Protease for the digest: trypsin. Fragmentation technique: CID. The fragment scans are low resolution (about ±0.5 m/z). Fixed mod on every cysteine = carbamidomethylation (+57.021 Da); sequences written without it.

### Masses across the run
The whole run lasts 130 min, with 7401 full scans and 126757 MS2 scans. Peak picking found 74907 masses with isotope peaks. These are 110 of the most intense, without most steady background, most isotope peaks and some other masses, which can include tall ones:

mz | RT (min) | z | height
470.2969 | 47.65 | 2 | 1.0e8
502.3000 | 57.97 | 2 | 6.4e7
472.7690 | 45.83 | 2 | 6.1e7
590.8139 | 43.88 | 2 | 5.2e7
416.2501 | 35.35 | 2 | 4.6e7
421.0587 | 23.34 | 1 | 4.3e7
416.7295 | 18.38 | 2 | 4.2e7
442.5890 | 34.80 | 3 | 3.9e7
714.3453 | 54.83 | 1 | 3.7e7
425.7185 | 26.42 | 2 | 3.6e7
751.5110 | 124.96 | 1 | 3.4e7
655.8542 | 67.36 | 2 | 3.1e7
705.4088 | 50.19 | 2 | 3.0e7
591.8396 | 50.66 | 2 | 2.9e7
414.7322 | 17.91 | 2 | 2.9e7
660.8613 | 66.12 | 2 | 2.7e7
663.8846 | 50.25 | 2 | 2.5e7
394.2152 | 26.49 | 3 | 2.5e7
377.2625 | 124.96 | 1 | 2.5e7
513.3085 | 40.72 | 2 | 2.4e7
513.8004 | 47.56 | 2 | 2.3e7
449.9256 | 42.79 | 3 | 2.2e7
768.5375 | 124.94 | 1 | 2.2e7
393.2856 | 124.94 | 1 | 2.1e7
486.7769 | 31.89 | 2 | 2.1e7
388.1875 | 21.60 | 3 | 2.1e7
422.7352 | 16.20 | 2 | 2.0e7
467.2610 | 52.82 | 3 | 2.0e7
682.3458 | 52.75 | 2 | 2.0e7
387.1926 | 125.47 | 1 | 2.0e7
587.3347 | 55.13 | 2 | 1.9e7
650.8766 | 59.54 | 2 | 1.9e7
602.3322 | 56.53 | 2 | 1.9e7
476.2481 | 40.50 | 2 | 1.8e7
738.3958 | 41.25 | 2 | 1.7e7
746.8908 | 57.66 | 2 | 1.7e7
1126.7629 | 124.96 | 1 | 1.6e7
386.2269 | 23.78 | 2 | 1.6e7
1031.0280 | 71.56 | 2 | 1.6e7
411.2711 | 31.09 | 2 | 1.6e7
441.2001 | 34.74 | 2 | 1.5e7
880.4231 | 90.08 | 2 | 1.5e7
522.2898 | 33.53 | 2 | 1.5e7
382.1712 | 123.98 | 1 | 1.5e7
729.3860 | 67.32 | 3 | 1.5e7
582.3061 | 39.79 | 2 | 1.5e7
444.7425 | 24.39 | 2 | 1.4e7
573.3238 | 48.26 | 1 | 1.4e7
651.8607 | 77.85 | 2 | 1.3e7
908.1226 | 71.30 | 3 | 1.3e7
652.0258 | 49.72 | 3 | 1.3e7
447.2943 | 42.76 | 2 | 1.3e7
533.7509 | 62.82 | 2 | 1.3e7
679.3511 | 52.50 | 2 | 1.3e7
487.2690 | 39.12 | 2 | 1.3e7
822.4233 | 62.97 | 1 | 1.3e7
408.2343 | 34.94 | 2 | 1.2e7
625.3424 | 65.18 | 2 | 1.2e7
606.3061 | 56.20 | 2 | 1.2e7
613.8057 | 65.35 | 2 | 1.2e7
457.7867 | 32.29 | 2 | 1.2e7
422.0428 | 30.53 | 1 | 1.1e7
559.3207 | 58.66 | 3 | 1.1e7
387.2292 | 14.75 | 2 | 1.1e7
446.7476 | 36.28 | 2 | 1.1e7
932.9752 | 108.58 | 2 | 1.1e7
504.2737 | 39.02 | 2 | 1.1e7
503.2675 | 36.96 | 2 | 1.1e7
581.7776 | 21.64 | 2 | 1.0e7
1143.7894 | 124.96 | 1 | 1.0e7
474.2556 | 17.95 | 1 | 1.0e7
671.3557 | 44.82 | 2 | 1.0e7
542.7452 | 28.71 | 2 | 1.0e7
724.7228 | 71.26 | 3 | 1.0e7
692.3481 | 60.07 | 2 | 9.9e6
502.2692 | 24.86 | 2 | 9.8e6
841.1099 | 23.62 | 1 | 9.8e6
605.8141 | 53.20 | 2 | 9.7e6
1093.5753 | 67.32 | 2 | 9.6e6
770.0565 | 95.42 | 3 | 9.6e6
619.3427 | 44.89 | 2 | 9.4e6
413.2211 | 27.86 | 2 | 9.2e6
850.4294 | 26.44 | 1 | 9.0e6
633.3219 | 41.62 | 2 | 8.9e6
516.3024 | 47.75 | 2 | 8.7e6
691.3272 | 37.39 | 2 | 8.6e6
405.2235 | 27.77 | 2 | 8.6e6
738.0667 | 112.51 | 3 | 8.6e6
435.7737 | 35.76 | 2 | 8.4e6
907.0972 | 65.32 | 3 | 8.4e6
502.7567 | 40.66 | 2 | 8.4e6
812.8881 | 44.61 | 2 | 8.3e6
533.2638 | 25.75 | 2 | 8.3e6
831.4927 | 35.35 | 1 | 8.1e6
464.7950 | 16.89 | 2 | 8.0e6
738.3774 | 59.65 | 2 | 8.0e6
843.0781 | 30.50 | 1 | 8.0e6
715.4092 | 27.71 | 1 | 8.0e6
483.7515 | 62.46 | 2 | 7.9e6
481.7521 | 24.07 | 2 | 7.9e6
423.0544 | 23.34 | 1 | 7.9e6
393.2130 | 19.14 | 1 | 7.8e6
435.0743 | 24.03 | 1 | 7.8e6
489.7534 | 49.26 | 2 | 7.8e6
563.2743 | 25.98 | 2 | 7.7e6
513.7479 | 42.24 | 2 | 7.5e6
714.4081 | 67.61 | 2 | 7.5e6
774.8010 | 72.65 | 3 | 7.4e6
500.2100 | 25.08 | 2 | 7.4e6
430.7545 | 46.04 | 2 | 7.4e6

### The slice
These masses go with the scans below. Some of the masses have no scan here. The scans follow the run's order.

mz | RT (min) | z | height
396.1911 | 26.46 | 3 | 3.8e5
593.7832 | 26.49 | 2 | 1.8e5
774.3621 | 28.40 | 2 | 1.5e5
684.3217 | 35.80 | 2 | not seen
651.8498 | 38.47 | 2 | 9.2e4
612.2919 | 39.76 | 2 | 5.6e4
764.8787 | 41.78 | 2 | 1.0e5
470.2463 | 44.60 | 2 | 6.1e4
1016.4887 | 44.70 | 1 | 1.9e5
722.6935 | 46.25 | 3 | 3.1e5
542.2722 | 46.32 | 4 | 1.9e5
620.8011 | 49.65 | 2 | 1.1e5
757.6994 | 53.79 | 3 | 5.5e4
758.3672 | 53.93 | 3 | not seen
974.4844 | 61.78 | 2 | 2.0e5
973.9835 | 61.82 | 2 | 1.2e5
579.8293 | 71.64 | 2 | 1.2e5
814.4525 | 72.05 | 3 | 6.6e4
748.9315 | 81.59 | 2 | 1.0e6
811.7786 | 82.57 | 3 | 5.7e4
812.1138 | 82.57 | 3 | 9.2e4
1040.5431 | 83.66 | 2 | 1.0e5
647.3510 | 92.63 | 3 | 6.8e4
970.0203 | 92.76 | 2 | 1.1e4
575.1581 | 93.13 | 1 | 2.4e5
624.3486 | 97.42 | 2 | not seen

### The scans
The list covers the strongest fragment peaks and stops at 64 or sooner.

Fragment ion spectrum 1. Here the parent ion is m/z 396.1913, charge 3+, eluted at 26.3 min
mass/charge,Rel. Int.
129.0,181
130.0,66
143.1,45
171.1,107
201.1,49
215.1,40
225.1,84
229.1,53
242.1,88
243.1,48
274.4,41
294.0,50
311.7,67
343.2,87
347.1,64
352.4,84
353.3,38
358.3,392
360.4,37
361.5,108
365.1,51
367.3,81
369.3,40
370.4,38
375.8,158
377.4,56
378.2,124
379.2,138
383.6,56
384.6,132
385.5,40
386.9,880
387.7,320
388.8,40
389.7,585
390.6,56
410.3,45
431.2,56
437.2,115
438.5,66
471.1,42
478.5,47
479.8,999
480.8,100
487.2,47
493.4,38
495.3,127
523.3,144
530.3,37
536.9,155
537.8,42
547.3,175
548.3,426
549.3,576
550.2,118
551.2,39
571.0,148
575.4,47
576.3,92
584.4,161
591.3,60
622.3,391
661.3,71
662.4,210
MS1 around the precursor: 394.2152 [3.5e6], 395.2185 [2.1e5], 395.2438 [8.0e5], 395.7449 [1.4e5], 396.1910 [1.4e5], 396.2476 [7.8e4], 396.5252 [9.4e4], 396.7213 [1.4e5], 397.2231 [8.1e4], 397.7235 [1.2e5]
Peak labels:
- 437.2: y3
- 431.2: y7(2+)
- 479.8: y8(2+)
- 536.9: y9(2+)
- 358.3: y9(3+)
- 229.1: b3
- 375.8: b8(2+)
- 201.1: a3
Proposed peptide: GGNPSHSIFDR (98%)

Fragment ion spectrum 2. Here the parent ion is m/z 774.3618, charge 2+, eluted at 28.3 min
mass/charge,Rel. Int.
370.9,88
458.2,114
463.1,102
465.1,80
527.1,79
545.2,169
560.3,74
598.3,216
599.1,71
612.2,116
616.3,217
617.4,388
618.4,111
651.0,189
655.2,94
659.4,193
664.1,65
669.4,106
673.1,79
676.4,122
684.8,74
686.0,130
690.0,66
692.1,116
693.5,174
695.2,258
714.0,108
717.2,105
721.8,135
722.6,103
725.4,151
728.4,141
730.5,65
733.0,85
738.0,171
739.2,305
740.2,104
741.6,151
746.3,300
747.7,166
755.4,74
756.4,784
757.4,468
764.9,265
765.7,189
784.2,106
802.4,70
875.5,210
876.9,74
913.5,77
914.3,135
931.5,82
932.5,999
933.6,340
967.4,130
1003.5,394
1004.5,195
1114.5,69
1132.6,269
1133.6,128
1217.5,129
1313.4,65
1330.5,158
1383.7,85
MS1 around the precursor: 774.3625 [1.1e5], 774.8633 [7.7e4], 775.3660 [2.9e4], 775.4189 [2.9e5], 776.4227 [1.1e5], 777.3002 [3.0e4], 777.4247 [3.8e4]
Peak labels:
- 617.4: y7
- 746.3: y8
- 875.5: y9
- 932.5: y10
- 1003.5: y11
- 1132.6: y12
- 739.2: y16(2+)
- 545.2: b6
- 616.3: b7
- 802.4: b9
- 931.5: b10
- 1217.5: b14
- 1330.5: b15
- 728.4: y8-18
- 1114.5: y12-18
- 527.1: b6-18
- 598.3: b7-18
- 655.2: b8-18
- 913.5: b10-18
- 599.1: b7-18+i
- 618.4: y7+i
- 933.6: y10+i
- 1004.5: y11+i
- 1133.6: y12+i
Proposed peptide: ASAGEEAGEESGAALAK (65%) or ASAGEEAGEEGGTALAK (25%)
The fragments do not clearly separate these candidates.

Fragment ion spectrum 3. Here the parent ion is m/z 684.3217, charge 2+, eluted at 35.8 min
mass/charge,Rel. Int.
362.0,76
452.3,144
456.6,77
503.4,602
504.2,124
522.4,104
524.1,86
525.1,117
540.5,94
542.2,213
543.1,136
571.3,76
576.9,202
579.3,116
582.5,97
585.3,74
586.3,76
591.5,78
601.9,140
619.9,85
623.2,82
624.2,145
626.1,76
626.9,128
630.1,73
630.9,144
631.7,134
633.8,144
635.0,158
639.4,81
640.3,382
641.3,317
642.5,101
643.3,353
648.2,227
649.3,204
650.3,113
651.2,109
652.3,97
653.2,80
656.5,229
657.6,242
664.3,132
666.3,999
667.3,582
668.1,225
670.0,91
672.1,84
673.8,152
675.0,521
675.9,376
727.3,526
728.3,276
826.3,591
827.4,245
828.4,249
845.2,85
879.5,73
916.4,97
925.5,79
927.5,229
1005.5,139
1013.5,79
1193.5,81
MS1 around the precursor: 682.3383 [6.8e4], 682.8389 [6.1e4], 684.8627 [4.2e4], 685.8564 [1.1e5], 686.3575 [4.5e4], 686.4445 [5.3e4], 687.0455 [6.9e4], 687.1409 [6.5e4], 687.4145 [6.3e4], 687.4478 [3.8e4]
Peak labels:
- 452.3: y3
- 640.3: y5
- 727.3: y6
- 826.3: y7
- 925.5: y8
- 591.5: y10(2+)
- 542.2: b5
- 916.4: b9
- 1193.5: b11
- 524.1: b5-18
- 525.1: b5-17
- 624.2: b6-17
- 1013.5: b10-17
- 623.2: y5-17 or b6-18
- 675.0: precursor-18(2+)
- 827.4: y7+i
Proposed peptide: GEQQVVSGMNYR (99%)

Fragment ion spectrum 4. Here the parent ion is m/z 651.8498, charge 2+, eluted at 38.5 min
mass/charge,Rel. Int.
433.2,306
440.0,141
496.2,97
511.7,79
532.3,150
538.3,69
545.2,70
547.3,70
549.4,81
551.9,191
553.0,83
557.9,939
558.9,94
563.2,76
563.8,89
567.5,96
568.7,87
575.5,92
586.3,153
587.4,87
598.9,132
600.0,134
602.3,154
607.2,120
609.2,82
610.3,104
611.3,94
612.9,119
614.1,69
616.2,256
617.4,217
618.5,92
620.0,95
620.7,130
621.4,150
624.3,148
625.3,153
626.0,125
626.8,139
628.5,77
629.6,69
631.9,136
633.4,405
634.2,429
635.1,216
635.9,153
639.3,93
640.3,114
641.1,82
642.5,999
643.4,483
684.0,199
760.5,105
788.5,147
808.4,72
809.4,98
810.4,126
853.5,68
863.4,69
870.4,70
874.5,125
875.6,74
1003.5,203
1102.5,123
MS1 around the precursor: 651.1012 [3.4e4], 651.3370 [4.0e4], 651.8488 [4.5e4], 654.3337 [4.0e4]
Peak labels:
- 433.2: y4
- 532.3: y5
- 760.5: y7
- 874.5: y8
- 1003.5: y9
- 1102.5: y10
- 551.9: y10(2+)
- 602.3: y11(2+)
- 870.4: b8
- 628.5: y6-17
- 640.3: b6-18
- 853.5: b8-17
- 642.5: precursor-18(2+)
- 875.6: y8+i
Proposed peptide: VTVENDLVSQAK (90%)

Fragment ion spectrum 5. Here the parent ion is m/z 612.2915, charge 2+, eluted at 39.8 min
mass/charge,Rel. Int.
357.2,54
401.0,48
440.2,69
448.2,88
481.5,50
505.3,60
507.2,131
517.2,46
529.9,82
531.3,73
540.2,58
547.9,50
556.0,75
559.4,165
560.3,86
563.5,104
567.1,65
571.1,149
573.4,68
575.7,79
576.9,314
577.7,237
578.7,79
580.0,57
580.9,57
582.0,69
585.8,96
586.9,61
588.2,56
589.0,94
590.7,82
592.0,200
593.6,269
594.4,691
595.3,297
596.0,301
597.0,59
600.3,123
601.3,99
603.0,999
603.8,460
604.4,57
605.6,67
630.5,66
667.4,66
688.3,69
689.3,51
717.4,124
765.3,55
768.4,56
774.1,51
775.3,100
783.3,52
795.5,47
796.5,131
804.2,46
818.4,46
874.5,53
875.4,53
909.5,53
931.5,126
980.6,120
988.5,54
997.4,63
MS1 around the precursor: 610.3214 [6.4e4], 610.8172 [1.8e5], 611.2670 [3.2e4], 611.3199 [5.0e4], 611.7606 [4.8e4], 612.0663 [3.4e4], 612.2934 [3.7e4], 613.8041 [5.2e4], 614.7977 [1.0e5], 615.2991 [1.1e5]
Peak labels:
- 559.4: y5
- 630.5: y6
- 717.4: y7
- 931.5: y9
- 507.2: b4
- 594.4: b5
- 980.6: b9
- 603.0: precursor-18(2+)
- 595.3: b5+i
Proposed peptide: YEDVSASDLPK (98%)

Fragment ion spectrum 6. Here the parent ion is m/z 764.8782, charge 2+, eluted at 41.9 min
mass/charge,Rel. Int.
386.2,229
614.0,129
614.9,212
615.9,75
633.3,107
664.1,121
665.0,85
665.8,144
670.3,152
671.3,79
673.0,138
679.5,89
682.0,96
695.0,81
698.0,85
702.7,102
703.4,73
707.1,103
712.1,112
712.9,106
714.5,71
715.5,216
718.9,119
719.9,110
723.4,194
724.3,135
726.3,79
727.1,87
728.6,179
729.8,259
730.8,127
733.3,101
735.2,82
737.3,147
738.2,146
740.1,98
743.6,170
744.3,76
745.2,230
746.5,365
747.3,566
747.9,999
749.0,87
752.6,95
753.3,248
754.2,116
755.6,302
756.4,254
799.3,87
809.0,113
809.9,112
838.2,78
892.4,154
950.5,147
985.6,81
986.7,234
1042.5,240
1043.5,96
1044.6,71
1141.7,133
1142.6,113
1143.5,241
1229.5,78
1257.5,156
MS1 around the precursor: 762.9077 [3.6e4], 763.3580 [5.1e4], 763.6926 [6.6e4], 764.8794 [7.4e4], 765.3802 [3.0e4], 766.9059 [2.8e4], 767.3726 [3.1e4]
Peak labels:
- 386.2: y3
- 670.3: y6
- 799.3: y7
- 1042.5: y9
- 1141.7: y10
- 614.9: y11(2+)
- 1143.5: b11
- 1257.5: b12
- 1229.5: a12
- 755.6: precursor-18(2+)
- 671.3: y6+i
- 1043.5: y9+i
- 1142.6: y10+i
Proposed peptide: SVNSVGWEGQVNPR (99%)

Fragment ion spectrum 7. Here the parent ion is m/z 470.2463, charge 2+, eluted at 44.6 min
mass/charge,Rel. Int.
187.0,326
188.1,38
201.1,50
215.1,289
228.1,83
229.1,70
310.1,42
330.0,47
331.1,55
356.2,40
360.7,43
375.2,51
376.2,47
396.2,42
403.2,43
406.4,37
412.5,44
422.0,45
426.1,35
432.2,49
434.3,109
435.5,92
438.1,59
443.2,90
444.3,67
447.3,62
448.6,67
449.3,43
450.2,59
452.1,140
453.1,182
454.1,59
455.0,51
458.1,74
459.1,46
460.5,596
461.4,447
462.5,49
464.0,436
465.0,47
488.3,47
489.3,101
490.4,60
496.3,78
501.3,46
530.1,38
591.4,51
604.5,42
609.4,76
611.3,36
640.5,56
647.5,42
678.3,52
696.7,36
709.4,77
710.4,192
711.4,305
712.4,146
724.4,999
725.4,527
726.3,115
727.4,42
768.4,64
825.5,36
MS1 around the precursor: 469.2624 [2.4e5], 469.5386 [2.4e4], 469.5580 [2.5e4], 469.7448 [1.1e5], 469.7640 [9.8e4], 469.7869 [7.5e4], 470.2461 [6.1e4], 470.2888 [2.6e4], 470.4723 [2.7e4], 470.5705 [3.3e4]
Peak labels:
- 310.1: y2
- 496.3: y4
- 609.4: y5
- 724.4: y6
- 215.1: b2
- 330.0: b3
- 443.2: b4
- 611.3: b6-18
- 187.0: a2
- 460.5: precursor-18(2+)
- 725.4: y6+i
Proposed peptide: DVDLSVYK as its M+1 isotope (98%)

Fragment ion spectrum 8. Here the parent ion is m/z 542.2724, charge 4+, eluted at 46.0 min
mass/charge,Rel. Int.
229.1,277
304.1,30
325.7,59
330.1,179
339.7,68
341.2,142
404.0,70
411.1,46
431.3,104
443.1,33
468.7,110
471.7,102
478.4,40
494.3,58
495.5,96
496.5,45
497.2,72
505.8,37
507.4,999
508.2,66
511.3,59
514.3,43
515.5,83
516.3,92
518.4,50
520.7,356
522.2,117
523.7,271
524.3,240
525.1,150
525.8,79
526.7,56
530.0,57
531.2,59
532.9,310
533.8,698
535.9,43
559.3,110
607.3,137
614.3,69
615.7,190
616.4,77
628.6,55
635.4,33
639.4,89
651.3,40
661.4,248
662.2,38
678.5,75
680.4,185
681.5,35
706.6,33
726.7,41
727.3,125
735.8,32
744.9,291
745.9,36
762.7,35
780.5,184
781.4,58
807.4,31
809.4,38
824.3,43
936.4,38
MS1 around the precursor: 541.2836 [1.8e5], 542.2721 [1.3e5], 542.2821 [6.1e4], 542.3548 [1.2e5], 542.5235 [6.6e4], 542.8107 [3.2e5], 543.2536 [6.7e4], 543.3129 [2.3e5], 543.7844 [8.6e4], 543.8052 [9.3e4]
Peak labels:
- 495.5: y8(2+)
- 559.3: y9(2+)
- 615.7: y10(2+)
- 680.4: y11(2+)
- 744.9: y12(2+)
- 520.7: y13(3+)
- 494.3: b4
- 607.3: b5
- 678.5: b6
- 807.4: b7
- 936.4: b8
- 468.7: b8(2+)
- 661.4: b6-17
- 516.3: b9-18(2+)
- 780.5: y13(2+) or b13-18(2+)
- 662.2: b6-17+i
Proposed peptide: NHEILAEEIQERDEEALK (95%)

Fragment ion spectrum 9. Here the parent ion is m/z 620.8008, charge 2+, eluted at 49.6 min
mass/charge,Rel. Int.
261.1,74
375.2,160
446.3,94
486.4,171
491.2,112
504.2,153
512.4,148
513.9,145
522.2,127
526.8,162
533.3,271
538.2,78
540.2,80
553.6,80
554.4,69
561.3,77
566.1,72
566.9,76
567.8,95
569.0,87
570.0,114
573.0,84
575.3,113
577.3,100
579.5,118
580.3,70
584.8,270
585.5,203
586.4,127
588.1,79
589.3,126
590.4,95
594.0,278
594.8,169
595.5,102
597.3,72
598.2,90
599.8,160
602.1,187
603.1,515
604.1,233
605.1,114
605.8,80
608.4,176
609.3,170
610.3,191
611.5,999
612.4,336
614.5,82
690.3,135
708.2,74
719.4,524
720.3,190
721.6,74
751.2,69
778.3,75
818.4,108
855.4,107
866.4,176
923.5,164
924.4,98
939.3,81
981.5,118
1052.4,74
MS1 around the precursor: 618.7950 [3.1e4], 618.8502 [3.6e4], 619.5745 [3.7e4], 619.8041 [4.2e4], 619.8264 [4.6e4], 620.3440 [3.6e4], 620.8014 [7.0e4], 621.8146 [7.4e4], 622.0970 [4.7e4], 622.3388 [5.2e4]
Peak labels:
- 446.3: y4
- 533.3: y5
- 719.4: y6
- 923.5: y8
- 1052.4: y9
- 526.8: y9(2+)
- 577.3: y10(2+)
- 522.2: b5
- 708.2: b6
- 504.2: b5-18
- 690.3: b6-18
- 778.3: b7-17
- 375.2: b4 or y3
- 866.4: b8 or y7
- 611.5: precursor-18(2+)
- 720.3: y6+i
- 924.4: y8+i
Proposed peptide: STEGFWSATVR (99%)

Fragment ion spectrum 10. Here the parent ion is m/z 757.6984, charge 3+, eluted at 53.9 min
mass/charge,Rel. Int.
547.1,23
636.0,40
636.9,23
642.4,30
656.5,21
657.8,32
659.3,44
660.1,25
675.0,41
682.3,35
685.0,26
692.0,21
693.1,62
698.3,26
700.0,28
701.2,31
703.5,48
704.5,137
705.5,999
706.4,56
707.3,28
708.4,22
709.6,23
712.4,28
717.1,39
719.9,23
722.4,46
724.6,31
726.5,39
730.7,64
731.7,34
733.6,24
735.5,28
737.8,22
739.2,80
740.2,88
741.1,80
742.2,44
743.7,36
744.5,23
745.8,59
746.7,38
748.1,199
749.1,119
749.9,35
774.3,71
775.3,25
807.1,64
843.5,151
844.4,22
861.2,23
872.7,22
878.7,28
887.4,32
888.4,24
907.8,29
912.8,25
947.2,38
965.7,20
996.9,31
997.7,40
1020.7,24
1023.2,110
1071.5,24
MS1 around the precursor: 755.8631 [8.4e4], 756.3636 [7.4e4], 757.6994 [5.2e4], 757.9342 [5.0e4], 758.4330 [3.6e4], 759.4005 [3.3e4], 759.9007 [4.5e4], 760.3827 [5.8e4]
Peak labels:
- 659.3: y6
- 1023.2: y18(2+)
- 1071.5: b9
Proposed peptide: ILCEHAYALAQNLDPNSEGR (99%)

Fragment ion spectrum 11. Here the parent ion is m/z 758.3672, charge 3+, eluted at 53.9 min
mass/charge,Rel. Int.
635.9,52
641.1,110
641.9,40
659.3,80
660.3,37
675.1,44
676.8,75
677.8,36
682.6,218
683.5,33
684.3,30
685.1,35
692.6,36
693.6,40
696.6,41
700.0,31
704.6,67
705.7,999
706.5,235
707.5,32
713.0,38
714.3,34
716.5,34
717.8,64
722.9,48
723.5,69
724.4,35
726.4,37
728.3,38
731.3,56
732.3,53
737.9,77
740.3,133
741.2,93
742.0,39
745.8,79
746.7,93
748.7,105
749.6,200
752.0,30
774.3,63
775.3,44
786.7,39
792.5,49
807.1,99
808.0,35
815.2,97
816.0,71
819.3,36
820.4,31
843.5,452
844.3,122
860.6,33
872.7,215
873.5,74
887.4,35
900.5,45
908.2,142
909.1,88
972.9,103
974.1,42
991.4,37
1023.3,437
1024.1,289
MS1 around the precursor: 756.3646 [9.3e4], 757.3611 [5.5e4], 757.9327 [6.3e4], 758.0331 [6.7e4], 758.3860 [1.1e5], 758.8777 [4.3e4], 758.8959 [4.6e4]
Peak labels:
- 659.3: y6
- 1023.3: y18(2+)
- 682.6: y18(3+)
- 749.6: b13(2+)
- 807.1: b14(2+)
- 660.3: y6+i
Proposed peptide: ILCEHAYALAQNLDPNSEGR as its M+2 isotope (30%)

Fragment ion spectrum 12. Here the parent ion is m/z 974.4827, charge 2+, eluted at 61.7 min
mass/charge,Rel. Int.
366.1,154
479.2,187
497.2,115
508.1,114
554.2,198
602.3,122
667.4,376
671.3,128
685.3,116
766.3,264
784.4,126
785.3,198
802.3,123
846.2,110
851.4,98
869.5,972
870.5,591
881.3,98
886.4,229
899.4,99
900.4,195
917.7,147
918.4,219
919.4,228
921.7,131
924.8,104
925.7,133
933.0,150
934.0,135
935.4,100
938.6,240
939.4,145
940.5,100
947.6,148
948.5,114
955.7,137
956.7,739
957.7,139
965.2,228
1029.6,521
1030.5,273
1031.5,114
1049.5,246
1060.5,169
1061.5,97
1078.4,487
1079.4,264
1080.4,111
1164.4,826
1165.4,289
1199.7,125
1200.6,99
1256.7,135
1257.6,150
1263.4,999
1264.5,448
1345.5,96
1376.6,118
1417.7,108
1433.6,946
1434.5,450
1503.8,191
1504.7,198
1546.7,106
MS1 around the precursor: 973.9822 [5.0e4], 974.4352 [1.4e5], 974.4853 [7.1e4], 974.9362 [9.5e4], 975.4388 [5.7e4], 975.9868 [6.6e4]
Peak labels:
- 602.3: y5
- 869.5: y8
- 1029.6: y9
- 1199.7: y11
- 1256.7: y12
- 1503.8: y14
- 938.6: y17(2+)
- 918.4: b9
- 1078.4: b10
- 1345.5: b13
- 851.4: y8-18
- 900.4: b9-18
- 1060.5: b10-18
- 965.2: precursor-18(2+)
- 870.5: y8+i
- 1030.5: y9+i
- 1061.5: b10-18+i
- 1079.4: b10+i
- 1200.6: y11+i
- 1504.7: y14+i
Proposed peptide: ACIVSCGGLCPGLNTVIR as its M+1 isotope (90%)

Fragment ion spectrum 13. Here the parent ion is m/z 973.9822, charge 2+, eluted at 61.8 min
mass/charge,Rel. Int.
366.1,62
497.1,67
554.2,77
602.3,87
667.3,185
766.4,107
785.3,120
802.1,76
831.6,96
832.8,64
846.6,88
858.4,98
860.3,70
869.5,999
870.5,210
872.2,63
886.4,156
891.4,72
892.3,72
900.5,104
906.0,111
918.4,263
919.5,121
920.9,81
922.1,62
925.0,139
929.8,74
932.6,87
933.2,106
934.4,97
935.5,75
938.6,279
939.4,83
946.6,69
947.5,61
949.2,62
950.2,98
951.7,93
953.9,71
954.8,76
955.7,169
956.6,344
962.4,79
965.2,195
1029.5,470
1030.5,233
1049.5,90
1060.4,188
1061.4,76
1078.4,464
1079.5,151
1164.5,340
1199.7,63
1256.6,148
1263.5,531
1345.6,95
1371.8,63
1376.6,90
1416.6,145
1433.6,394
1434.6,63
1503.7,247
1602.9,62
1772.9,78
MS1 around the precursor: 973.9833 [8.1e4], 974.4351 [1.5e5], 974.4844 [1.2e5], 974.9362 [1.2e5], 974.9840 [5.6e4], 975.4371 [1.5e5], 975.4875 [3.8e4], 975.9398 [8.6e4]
Peak labels:
- 602.3: y5
- 869.5: y8
- 1029.5: y9
- 1199.7: y11
- 1256.6: y12
- 1416.6: y13
- 1503.7: y14
- 1602.9: y15
- 802.1: y15(2+)
- 858.4: y16(2+)
- 938.6: y17(2+)
- 918.4: b9
- 1078.4: b10
- 1345.6: b13
- 1772.9: b17
- 900.5: b9-18
- 1060.4: b10-18
- 965.2: precursor-18(2+)
- 870.5: y8+i
- 919.5: b9+i
- 1030.5: y9+i
- 1061.4: b10-18+i
- 1079.5: b10+i
Proposed peptide: ACIVSCGGLCPGLNTVIR (99%)

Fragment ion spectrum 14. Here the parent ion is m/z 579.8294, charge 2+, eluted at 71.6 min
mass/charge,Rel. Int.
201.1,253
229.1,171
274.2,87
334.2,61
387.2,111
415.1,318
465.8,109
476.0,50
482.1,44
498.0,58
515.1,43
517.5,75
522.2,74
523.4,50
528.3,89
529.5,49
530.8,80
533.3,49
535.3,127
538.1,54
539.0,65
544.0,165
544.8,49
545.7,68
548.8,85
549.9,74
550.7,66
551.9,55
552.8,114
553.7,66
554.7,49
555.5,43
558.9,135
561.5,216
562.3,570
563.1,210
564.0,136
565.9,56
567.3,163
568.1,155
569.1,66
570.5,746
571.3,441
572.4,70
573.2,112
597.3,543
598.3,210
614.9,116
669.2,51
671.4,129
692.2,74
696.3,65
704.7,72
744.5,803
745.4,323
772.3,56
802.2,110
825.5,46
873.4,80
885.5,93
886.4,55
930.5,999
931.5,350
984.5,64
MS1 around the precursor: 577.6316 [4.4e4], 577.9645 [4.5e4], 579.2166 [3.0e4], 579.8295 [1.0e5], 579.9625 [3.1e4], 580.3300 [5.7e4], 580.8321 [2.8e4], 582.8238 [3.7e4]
Peak labels:
- 274.2: y2
- 387.2: y3
- 597.3: y5
- 744.5: y6
- 873.4: y7
- 930.5: y8
- 465.8: y8(2+)
- 522.2: y9(2+)
- 229.1: b2
- 415.1: b4
- 562.3: b5
- 772.3: b7
- 885.5: b8
- 984.5: b9
- 201.1: a2
- 570.5: precursor-18(2+)
- 563.1: b5+i
- 598.3: y5+i
- 745.4: y6+i
- 886.4: b8+i
- 931.5: y8+i
Proposed peptide: DIGEFPLIVR (99%)

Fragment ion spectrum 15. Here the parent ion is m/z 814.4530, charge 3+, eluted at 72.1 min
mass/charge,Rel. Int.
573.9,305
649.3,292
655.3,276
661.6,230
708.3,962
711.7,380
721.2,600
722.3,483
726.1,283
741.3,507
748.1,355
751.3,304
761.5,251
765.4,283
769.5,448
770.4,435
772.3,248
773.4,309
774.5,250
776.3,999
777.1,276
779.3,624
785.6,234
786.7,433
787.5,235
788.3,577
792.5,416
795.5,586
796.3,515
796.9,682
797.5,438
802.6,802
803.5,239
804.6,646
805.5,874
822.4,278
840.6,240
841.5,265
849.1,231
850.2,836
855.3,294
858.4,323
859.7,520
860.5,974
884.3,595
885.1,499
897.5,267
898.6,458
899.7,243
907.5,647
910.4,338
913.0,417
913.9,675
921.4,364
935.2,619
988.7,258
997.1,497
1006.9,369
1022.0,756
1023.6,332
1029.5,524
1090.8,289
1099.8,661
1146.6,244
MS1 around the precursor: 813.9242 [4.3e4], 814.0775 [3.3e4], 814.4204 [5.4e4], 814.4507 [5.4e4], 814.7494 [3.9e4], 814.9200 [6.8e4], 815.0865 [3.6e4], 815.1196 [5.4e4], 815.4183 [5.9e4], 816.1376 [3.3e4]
Peak labels:
- 921.4: y7
- 1146.6: y9
- 804.6: b15(2+)
- 1006.9: b18(2+)
- 1099.8: b19(2+)
- 1090.8: b19-18(2+)
Proposed peptide: ELKPLLLSVQSSPQSYQIWPK (30%)

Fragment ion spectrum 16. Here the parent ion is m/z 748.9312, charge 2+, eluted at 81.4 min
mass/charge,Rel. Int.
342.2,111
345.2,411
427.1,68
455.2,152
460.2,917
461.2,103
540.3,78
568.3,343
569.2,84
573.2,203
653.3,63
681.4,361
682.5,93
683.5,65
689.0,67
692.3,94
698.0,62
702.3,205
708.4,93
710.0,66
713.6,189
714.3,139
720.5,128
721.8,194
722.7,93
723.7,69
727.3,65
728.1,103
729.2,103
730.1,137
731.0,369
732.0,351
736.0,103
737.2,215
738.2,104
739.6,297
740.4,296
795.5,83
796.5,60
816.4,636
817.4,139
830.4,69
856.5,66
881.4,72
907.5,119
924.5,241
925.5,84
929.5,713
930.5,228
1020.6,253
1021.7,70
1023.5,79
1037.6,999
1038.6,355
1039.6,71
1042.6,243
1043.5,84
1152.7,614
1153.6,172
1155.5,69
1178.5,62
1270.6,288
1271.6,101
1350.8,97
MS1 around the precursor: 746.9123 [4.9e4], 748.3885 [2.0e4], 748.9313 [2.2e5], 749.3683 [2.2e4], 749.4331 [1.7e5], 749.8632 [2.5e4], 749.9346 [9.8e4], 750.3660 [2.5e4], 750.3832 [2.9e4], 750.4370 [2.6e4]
Peak labels:
- 345.2: y3
- 460.2: y4
- 573.2: y5
- 702.3: y6
- 816.4: y7
- 929.5: y8
- 1042.6: y9
- 1155.5: y10
- 1270.6: y11
- 692.3: y12(2+)
- 342.2: b3
- 455.2: b4
- 568.3: b5
- 681.4: b6
- 795.5: b7
- 924.5: b8
- 1037.6: b9
- 1152.7: b10
- 1350.8: b12
- 907.5: b8-17
- 1020.6: b9-17
- 540.3: a5
- 461.2: y4+i
- 569.2: b5+i
- 682.5: b6+i
- 817.4: y7+i
- 925.5: b8+i
- 930.5: y8+i
- 1021.7: b9-17+i
- 1038.6: b9+i
- 1043.5: y9+i
- 1153.6: b10+i
- 1271.6: y11+i
Proposed peptide: ILDLLLNEIDPTK (99%)

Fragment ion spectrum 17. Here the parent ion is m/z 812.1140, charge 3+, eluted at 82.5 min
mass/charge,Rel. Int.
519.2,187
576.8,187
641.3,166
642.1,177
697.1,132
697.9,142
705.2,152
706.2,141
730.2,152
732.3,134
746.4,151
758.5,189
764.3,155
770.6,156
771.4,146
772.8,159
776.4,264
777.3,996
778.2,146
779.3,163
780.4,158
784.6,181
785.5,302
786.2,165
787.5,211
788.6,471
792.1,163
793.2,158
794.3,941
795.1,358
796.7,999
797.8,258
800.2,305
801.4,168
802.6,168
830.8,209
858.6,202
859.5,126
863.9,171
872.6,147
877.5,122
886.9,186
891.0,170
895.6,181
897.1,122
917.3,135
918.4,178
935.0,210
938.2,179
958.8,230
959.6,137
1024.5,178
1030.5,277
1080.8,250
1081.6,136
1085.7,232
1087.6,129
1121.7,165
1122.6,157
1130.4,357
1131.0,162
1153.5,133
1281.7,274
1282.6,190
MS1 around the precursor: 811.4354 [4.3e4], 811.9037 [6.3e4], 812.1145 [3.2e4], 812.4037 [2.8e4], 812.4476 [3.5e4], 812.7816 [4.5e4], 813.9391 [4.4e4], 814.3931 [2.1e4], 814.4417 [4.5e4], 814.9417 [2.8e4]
Peak labels:
- 858.6: y7
- 1085.7: y9
- 1281.7: y11
- 779.3: y13(2+)
- 764.3: b7
- 877.5: b8
- 1024.5: b9
- 576.8: b10(2+)
- 788.6: b14(2+)
- 895.6: b16(2+)
- 1080.8: b19(2+)
- 1130.4: b20(2+)
- 746.4: b7-18
- 1282.6: y11+i
Proposed peptide: AHEAINQLFQPVNLTLEQLVR as its M+1 isotope (99%)

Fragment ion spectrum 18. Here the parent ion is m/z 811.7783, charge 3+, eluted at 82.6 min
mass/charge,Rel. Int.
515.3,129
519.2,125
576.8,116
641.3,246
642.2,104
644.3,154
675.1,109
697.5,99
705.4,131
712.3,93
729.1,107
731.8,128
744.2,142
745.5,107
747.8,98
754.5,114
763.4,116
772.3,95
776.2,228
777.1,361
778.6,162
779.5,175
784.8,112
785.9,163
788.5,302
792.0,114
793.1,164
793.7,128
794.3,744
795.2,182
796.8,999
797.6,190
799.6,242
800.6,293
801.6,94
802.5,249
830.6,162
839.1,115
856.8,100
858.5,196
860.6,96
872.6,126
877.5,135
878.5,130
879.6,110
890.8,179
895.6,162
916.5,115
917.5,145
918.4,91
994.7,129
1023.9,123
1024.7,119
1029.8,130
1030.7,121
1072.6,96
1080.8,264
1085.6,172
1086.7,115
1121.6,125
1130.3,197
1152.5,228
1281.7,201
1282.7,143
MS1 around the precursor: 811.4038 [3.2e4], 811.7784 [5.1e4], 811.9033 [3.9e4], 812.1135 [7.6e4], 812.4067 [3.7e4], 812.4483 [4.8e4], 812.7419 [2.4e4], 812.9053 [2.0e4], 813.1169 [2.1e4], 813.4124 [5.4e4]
Peak labels:
- 515.3: y4
- 644.3: y5
- 858.5: y7
- 1085.6: y9
- 1281.7: y11
- 641.3: y11(2+)
- 705.4: y12(2+)
- 877.5: b8
- 1152.5: b10
- 576.8: b10(2+)
- 675.1: b12(2+)
- 731.8: b13(2+)
- 788.5: b14(2+)
- 839.1: b15(2+)
- 895.6: b16(2+)
- 1023.9: b18(2+)
- 1080.8: b19(2+)
- 1130.3: b20(2+)
- 1086.7: y9+i
- 1282.7: y11+i
Proposed peptide: AHEAINQLFQPVNLTLEQLVR (99%)

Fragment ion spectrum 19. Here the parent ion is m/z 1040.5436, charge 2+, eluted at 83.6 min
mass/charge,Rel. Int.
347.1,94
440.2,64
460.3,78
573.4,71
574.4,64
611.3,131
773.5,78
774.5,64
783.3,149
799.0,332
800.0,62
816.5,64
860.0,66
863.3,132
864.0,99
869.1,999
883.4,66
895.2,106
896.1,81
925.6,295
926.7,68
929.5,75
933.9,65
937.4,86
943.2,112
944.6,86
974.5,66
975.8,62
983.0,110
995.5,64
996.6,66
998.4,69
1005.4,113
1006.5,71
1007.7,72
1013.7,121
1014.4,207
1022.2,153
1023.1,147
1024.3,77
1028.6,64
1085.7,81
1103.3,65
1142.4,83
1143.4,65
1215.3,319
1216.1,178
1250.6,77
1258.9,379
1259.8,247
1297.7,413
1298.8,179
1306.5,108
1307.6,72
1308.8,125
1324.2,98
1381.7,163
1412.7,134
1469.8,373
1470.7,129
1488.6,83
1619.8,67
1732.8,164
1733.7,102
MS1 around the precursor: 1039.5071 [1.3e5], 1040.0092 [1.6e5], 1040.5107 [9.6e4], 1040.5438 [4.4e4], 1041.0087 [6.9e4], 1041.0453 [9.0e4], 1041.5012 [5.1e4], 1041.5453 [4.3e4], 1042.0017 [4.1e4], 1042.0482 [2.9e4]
Peak labels:
- 816.5: y7
- 929.5: y8
- 1028.6: y9
- 1085.7: y10
- 1297.7: y12
- 1412.7: y13
- 1469.8: y14
- 869.1: y17(2+)
- 925.6: y18(2+)
- 611.3: b6
- 783.3: b8
- 995.5: b10
- 860.0: y17-18(2+)
- 1732.8: b17-17
- 1298.8: y12+i
- 1470.7: y14+i
- 1733.7: b17-17+i
Proposed peptide: TELPAVGDPDGVIDELQALK (90%)

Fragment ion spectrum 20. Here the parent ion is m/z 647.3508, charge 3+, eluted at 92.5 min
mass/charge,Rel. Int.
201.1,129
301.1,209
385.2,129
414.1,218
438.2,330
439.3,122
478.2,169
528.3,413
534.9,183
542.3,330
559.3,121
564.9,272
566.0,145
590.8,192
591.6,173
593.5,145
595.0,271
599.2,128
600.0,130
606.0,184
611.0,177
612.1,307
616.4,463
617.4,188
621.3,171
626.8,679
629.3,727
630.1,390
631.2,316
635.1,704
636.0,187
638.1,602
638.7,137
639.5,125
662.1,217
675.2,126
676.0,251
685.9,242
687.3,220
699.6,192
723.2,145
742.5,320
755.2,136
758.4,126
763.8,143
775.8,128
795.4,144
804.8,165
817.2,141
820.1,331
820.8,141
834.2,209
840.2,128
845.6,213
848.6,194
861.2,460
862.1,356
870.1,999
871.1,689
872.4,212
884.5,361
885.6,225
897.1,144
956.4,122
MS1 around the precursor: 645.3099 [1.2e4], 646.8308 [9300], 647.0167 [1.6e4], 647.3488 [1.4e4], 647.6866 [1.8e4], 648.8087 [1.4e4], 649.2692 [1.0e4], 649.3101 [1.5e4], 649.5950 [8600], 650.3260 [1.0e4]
Peak labels:
- 301.1: y3
- 414.1: y4
- 542.3: y5
- 884.5: y8
- 478.2: y9(2+)
- 534.9: y10(2+)
- 599.2: y11(2+)
- 870.1: y16(2+)
- 201.1: b2
- 385.2: b4
- 742.5: b7
- 528.3: b10(2+)
- 699.6: b13(2+)
- 820.1: b15(2+)
- 848.6: b16(2+)
- 897.1: b17(2+)
- 885.6: y8+i
Proposed peptide: SIALDIEELADNLQLGPK as its M+1 isotope (99%)

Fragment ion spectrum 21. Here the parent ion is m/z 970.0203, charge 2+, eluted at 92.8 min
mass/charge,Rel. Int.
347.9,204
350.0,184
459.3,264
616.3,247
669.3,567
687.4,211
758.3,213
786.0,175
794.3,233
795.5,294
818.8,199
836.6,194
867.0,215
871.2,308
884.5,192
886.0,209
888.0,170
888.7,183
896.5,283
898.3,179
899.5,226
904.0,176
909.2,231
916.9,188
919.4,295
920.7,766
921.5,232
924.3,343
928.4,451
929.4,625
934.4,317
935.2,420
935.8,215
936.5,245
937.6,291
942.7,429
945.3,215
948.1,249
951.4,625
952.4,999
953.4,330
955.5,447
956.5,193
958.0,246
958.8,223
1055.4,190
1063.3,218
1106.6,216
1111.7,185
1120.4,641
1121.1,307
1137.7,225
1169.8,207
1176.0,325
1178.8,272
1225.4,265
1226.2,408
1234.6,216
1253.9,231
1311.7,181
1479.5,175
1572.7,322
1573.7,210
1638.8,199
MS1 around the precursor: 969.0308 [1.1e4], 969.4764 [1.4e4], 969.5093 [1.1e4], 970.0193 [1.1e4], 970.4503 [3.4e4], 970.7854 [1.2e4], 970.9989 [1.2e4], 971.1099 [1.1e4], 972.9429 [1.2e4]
Peak labels:
- 884.5: y8
- 955.5: y9
- 871.2: b8
- 1055.4: b10
- 1638.8: b15
- 937.6: y9-18
- 956.5: y9+i
Proposed peptide: SIALDIEELADNLQLGPK (25%) or TFVLDFASEGLAAGVEALK as its M+1 isotope (10%)
The fragments do not clearly separate these candidates.

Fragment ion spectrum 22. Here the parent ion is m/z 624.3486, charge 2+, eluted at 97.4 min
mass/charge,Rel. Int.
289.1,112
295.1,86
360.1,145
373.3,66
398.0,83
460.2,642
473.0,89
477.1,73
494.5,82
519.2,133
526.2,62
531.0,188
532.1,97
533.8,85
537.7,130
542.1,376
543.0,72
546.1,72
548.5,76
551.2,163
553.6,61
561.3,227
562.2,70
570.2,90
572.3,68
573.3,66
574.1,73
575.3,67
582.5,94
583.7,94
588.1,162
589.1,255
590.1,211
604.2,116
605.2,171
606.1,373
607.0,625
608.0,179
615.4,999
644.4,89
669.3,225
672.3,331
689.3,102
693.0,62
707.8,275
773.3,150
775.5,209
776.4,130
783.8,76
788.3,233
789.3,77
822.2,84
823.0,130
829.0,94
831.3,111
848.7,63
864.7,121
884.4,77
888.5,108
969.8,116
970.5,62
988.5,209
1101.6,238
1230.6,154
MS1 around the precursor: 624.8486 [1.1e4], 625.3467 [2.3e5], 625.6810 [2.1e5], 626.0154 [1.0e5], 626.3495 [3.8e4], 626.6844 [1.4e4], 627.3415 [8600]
Peak labels:
- 373.3: y3
- 460.2: y4
- 561.3: y5
- 775.5: y7
- 888.5: y8
- 289.1: b2
- 360.1: b3
- 574.1: b5
- 788.3: b7
- 988.5: b9
- 1101.6: b10
- 669.3: b6-18
- 970.5: b9-18
- 615.4: precursor-18(2+)
- 562.2: y5+i
- 776.4: y7+i
- 789.3: b7+i
Proposed peptide: [Acetyl]-MDALTLTSLLK (99%)

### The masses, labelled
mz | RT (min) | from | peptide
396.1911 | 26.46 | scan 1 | GGNPSHSIFDR
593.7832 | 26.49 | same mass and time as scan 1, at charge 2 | GGNPSHSIFDR
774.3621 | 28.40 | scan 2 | ASAGEEAGEESGAALAK (uncertain)
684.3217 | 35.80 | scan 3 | GEQQVVSGMNYR
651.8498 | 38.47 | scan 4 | VTVENDLVSQAK
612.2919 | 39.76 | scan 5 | YEDVSASDLPK
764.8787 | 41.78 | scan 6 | SVNSVGWEGQVNPR
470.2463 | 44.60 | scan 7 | DVDLSVYK as its M+1 isotope
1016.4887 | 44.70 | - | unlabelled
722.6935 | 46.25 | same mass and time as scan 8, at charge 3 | NHEILAEEIQERDEEALK
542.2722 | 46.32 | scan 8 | NHEILAEEIQERDEEALK
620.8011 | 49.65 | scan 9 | STEGFWSATVR
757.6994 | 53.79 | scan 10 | ILCEHAYALAQNLDPNSEGR
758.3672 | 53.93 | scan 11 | ILCEHAYALAQNLDPNSEGR as its M+2 isotope (only a guess)
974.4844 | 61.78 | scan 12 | ACIVSCGGLCPGLNTVIR as its M+1 isotope
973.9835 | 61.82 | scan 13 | ACIVSCGGLCPGLNTVIR
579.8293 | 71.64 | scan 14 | DIGEFPLIVR
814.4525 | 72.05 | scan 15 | ELKPLLLSVQSSPQSYQIWPK (only a guess)
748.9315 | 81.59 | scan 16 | ILDLLLNEIDPTK
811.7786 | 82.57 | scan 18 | AHEAINQLFQPVNLTLEQLVR
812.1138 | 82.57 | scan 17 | AHEAINQLFQPVNLTLEQLVR as its M+1 isotope
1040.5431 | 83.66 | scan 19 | TELPAVGDPDGVIDELQALK
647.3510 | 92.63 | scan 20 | SIALDIEELADNLQLGPK as its M+1 isotope
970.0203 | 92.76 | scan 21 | SIALDIEELADNLQLGPK (only a guess)
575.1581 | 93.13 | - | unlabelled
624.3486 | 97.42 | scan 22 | [Acetyl]-MDALTLTSLLK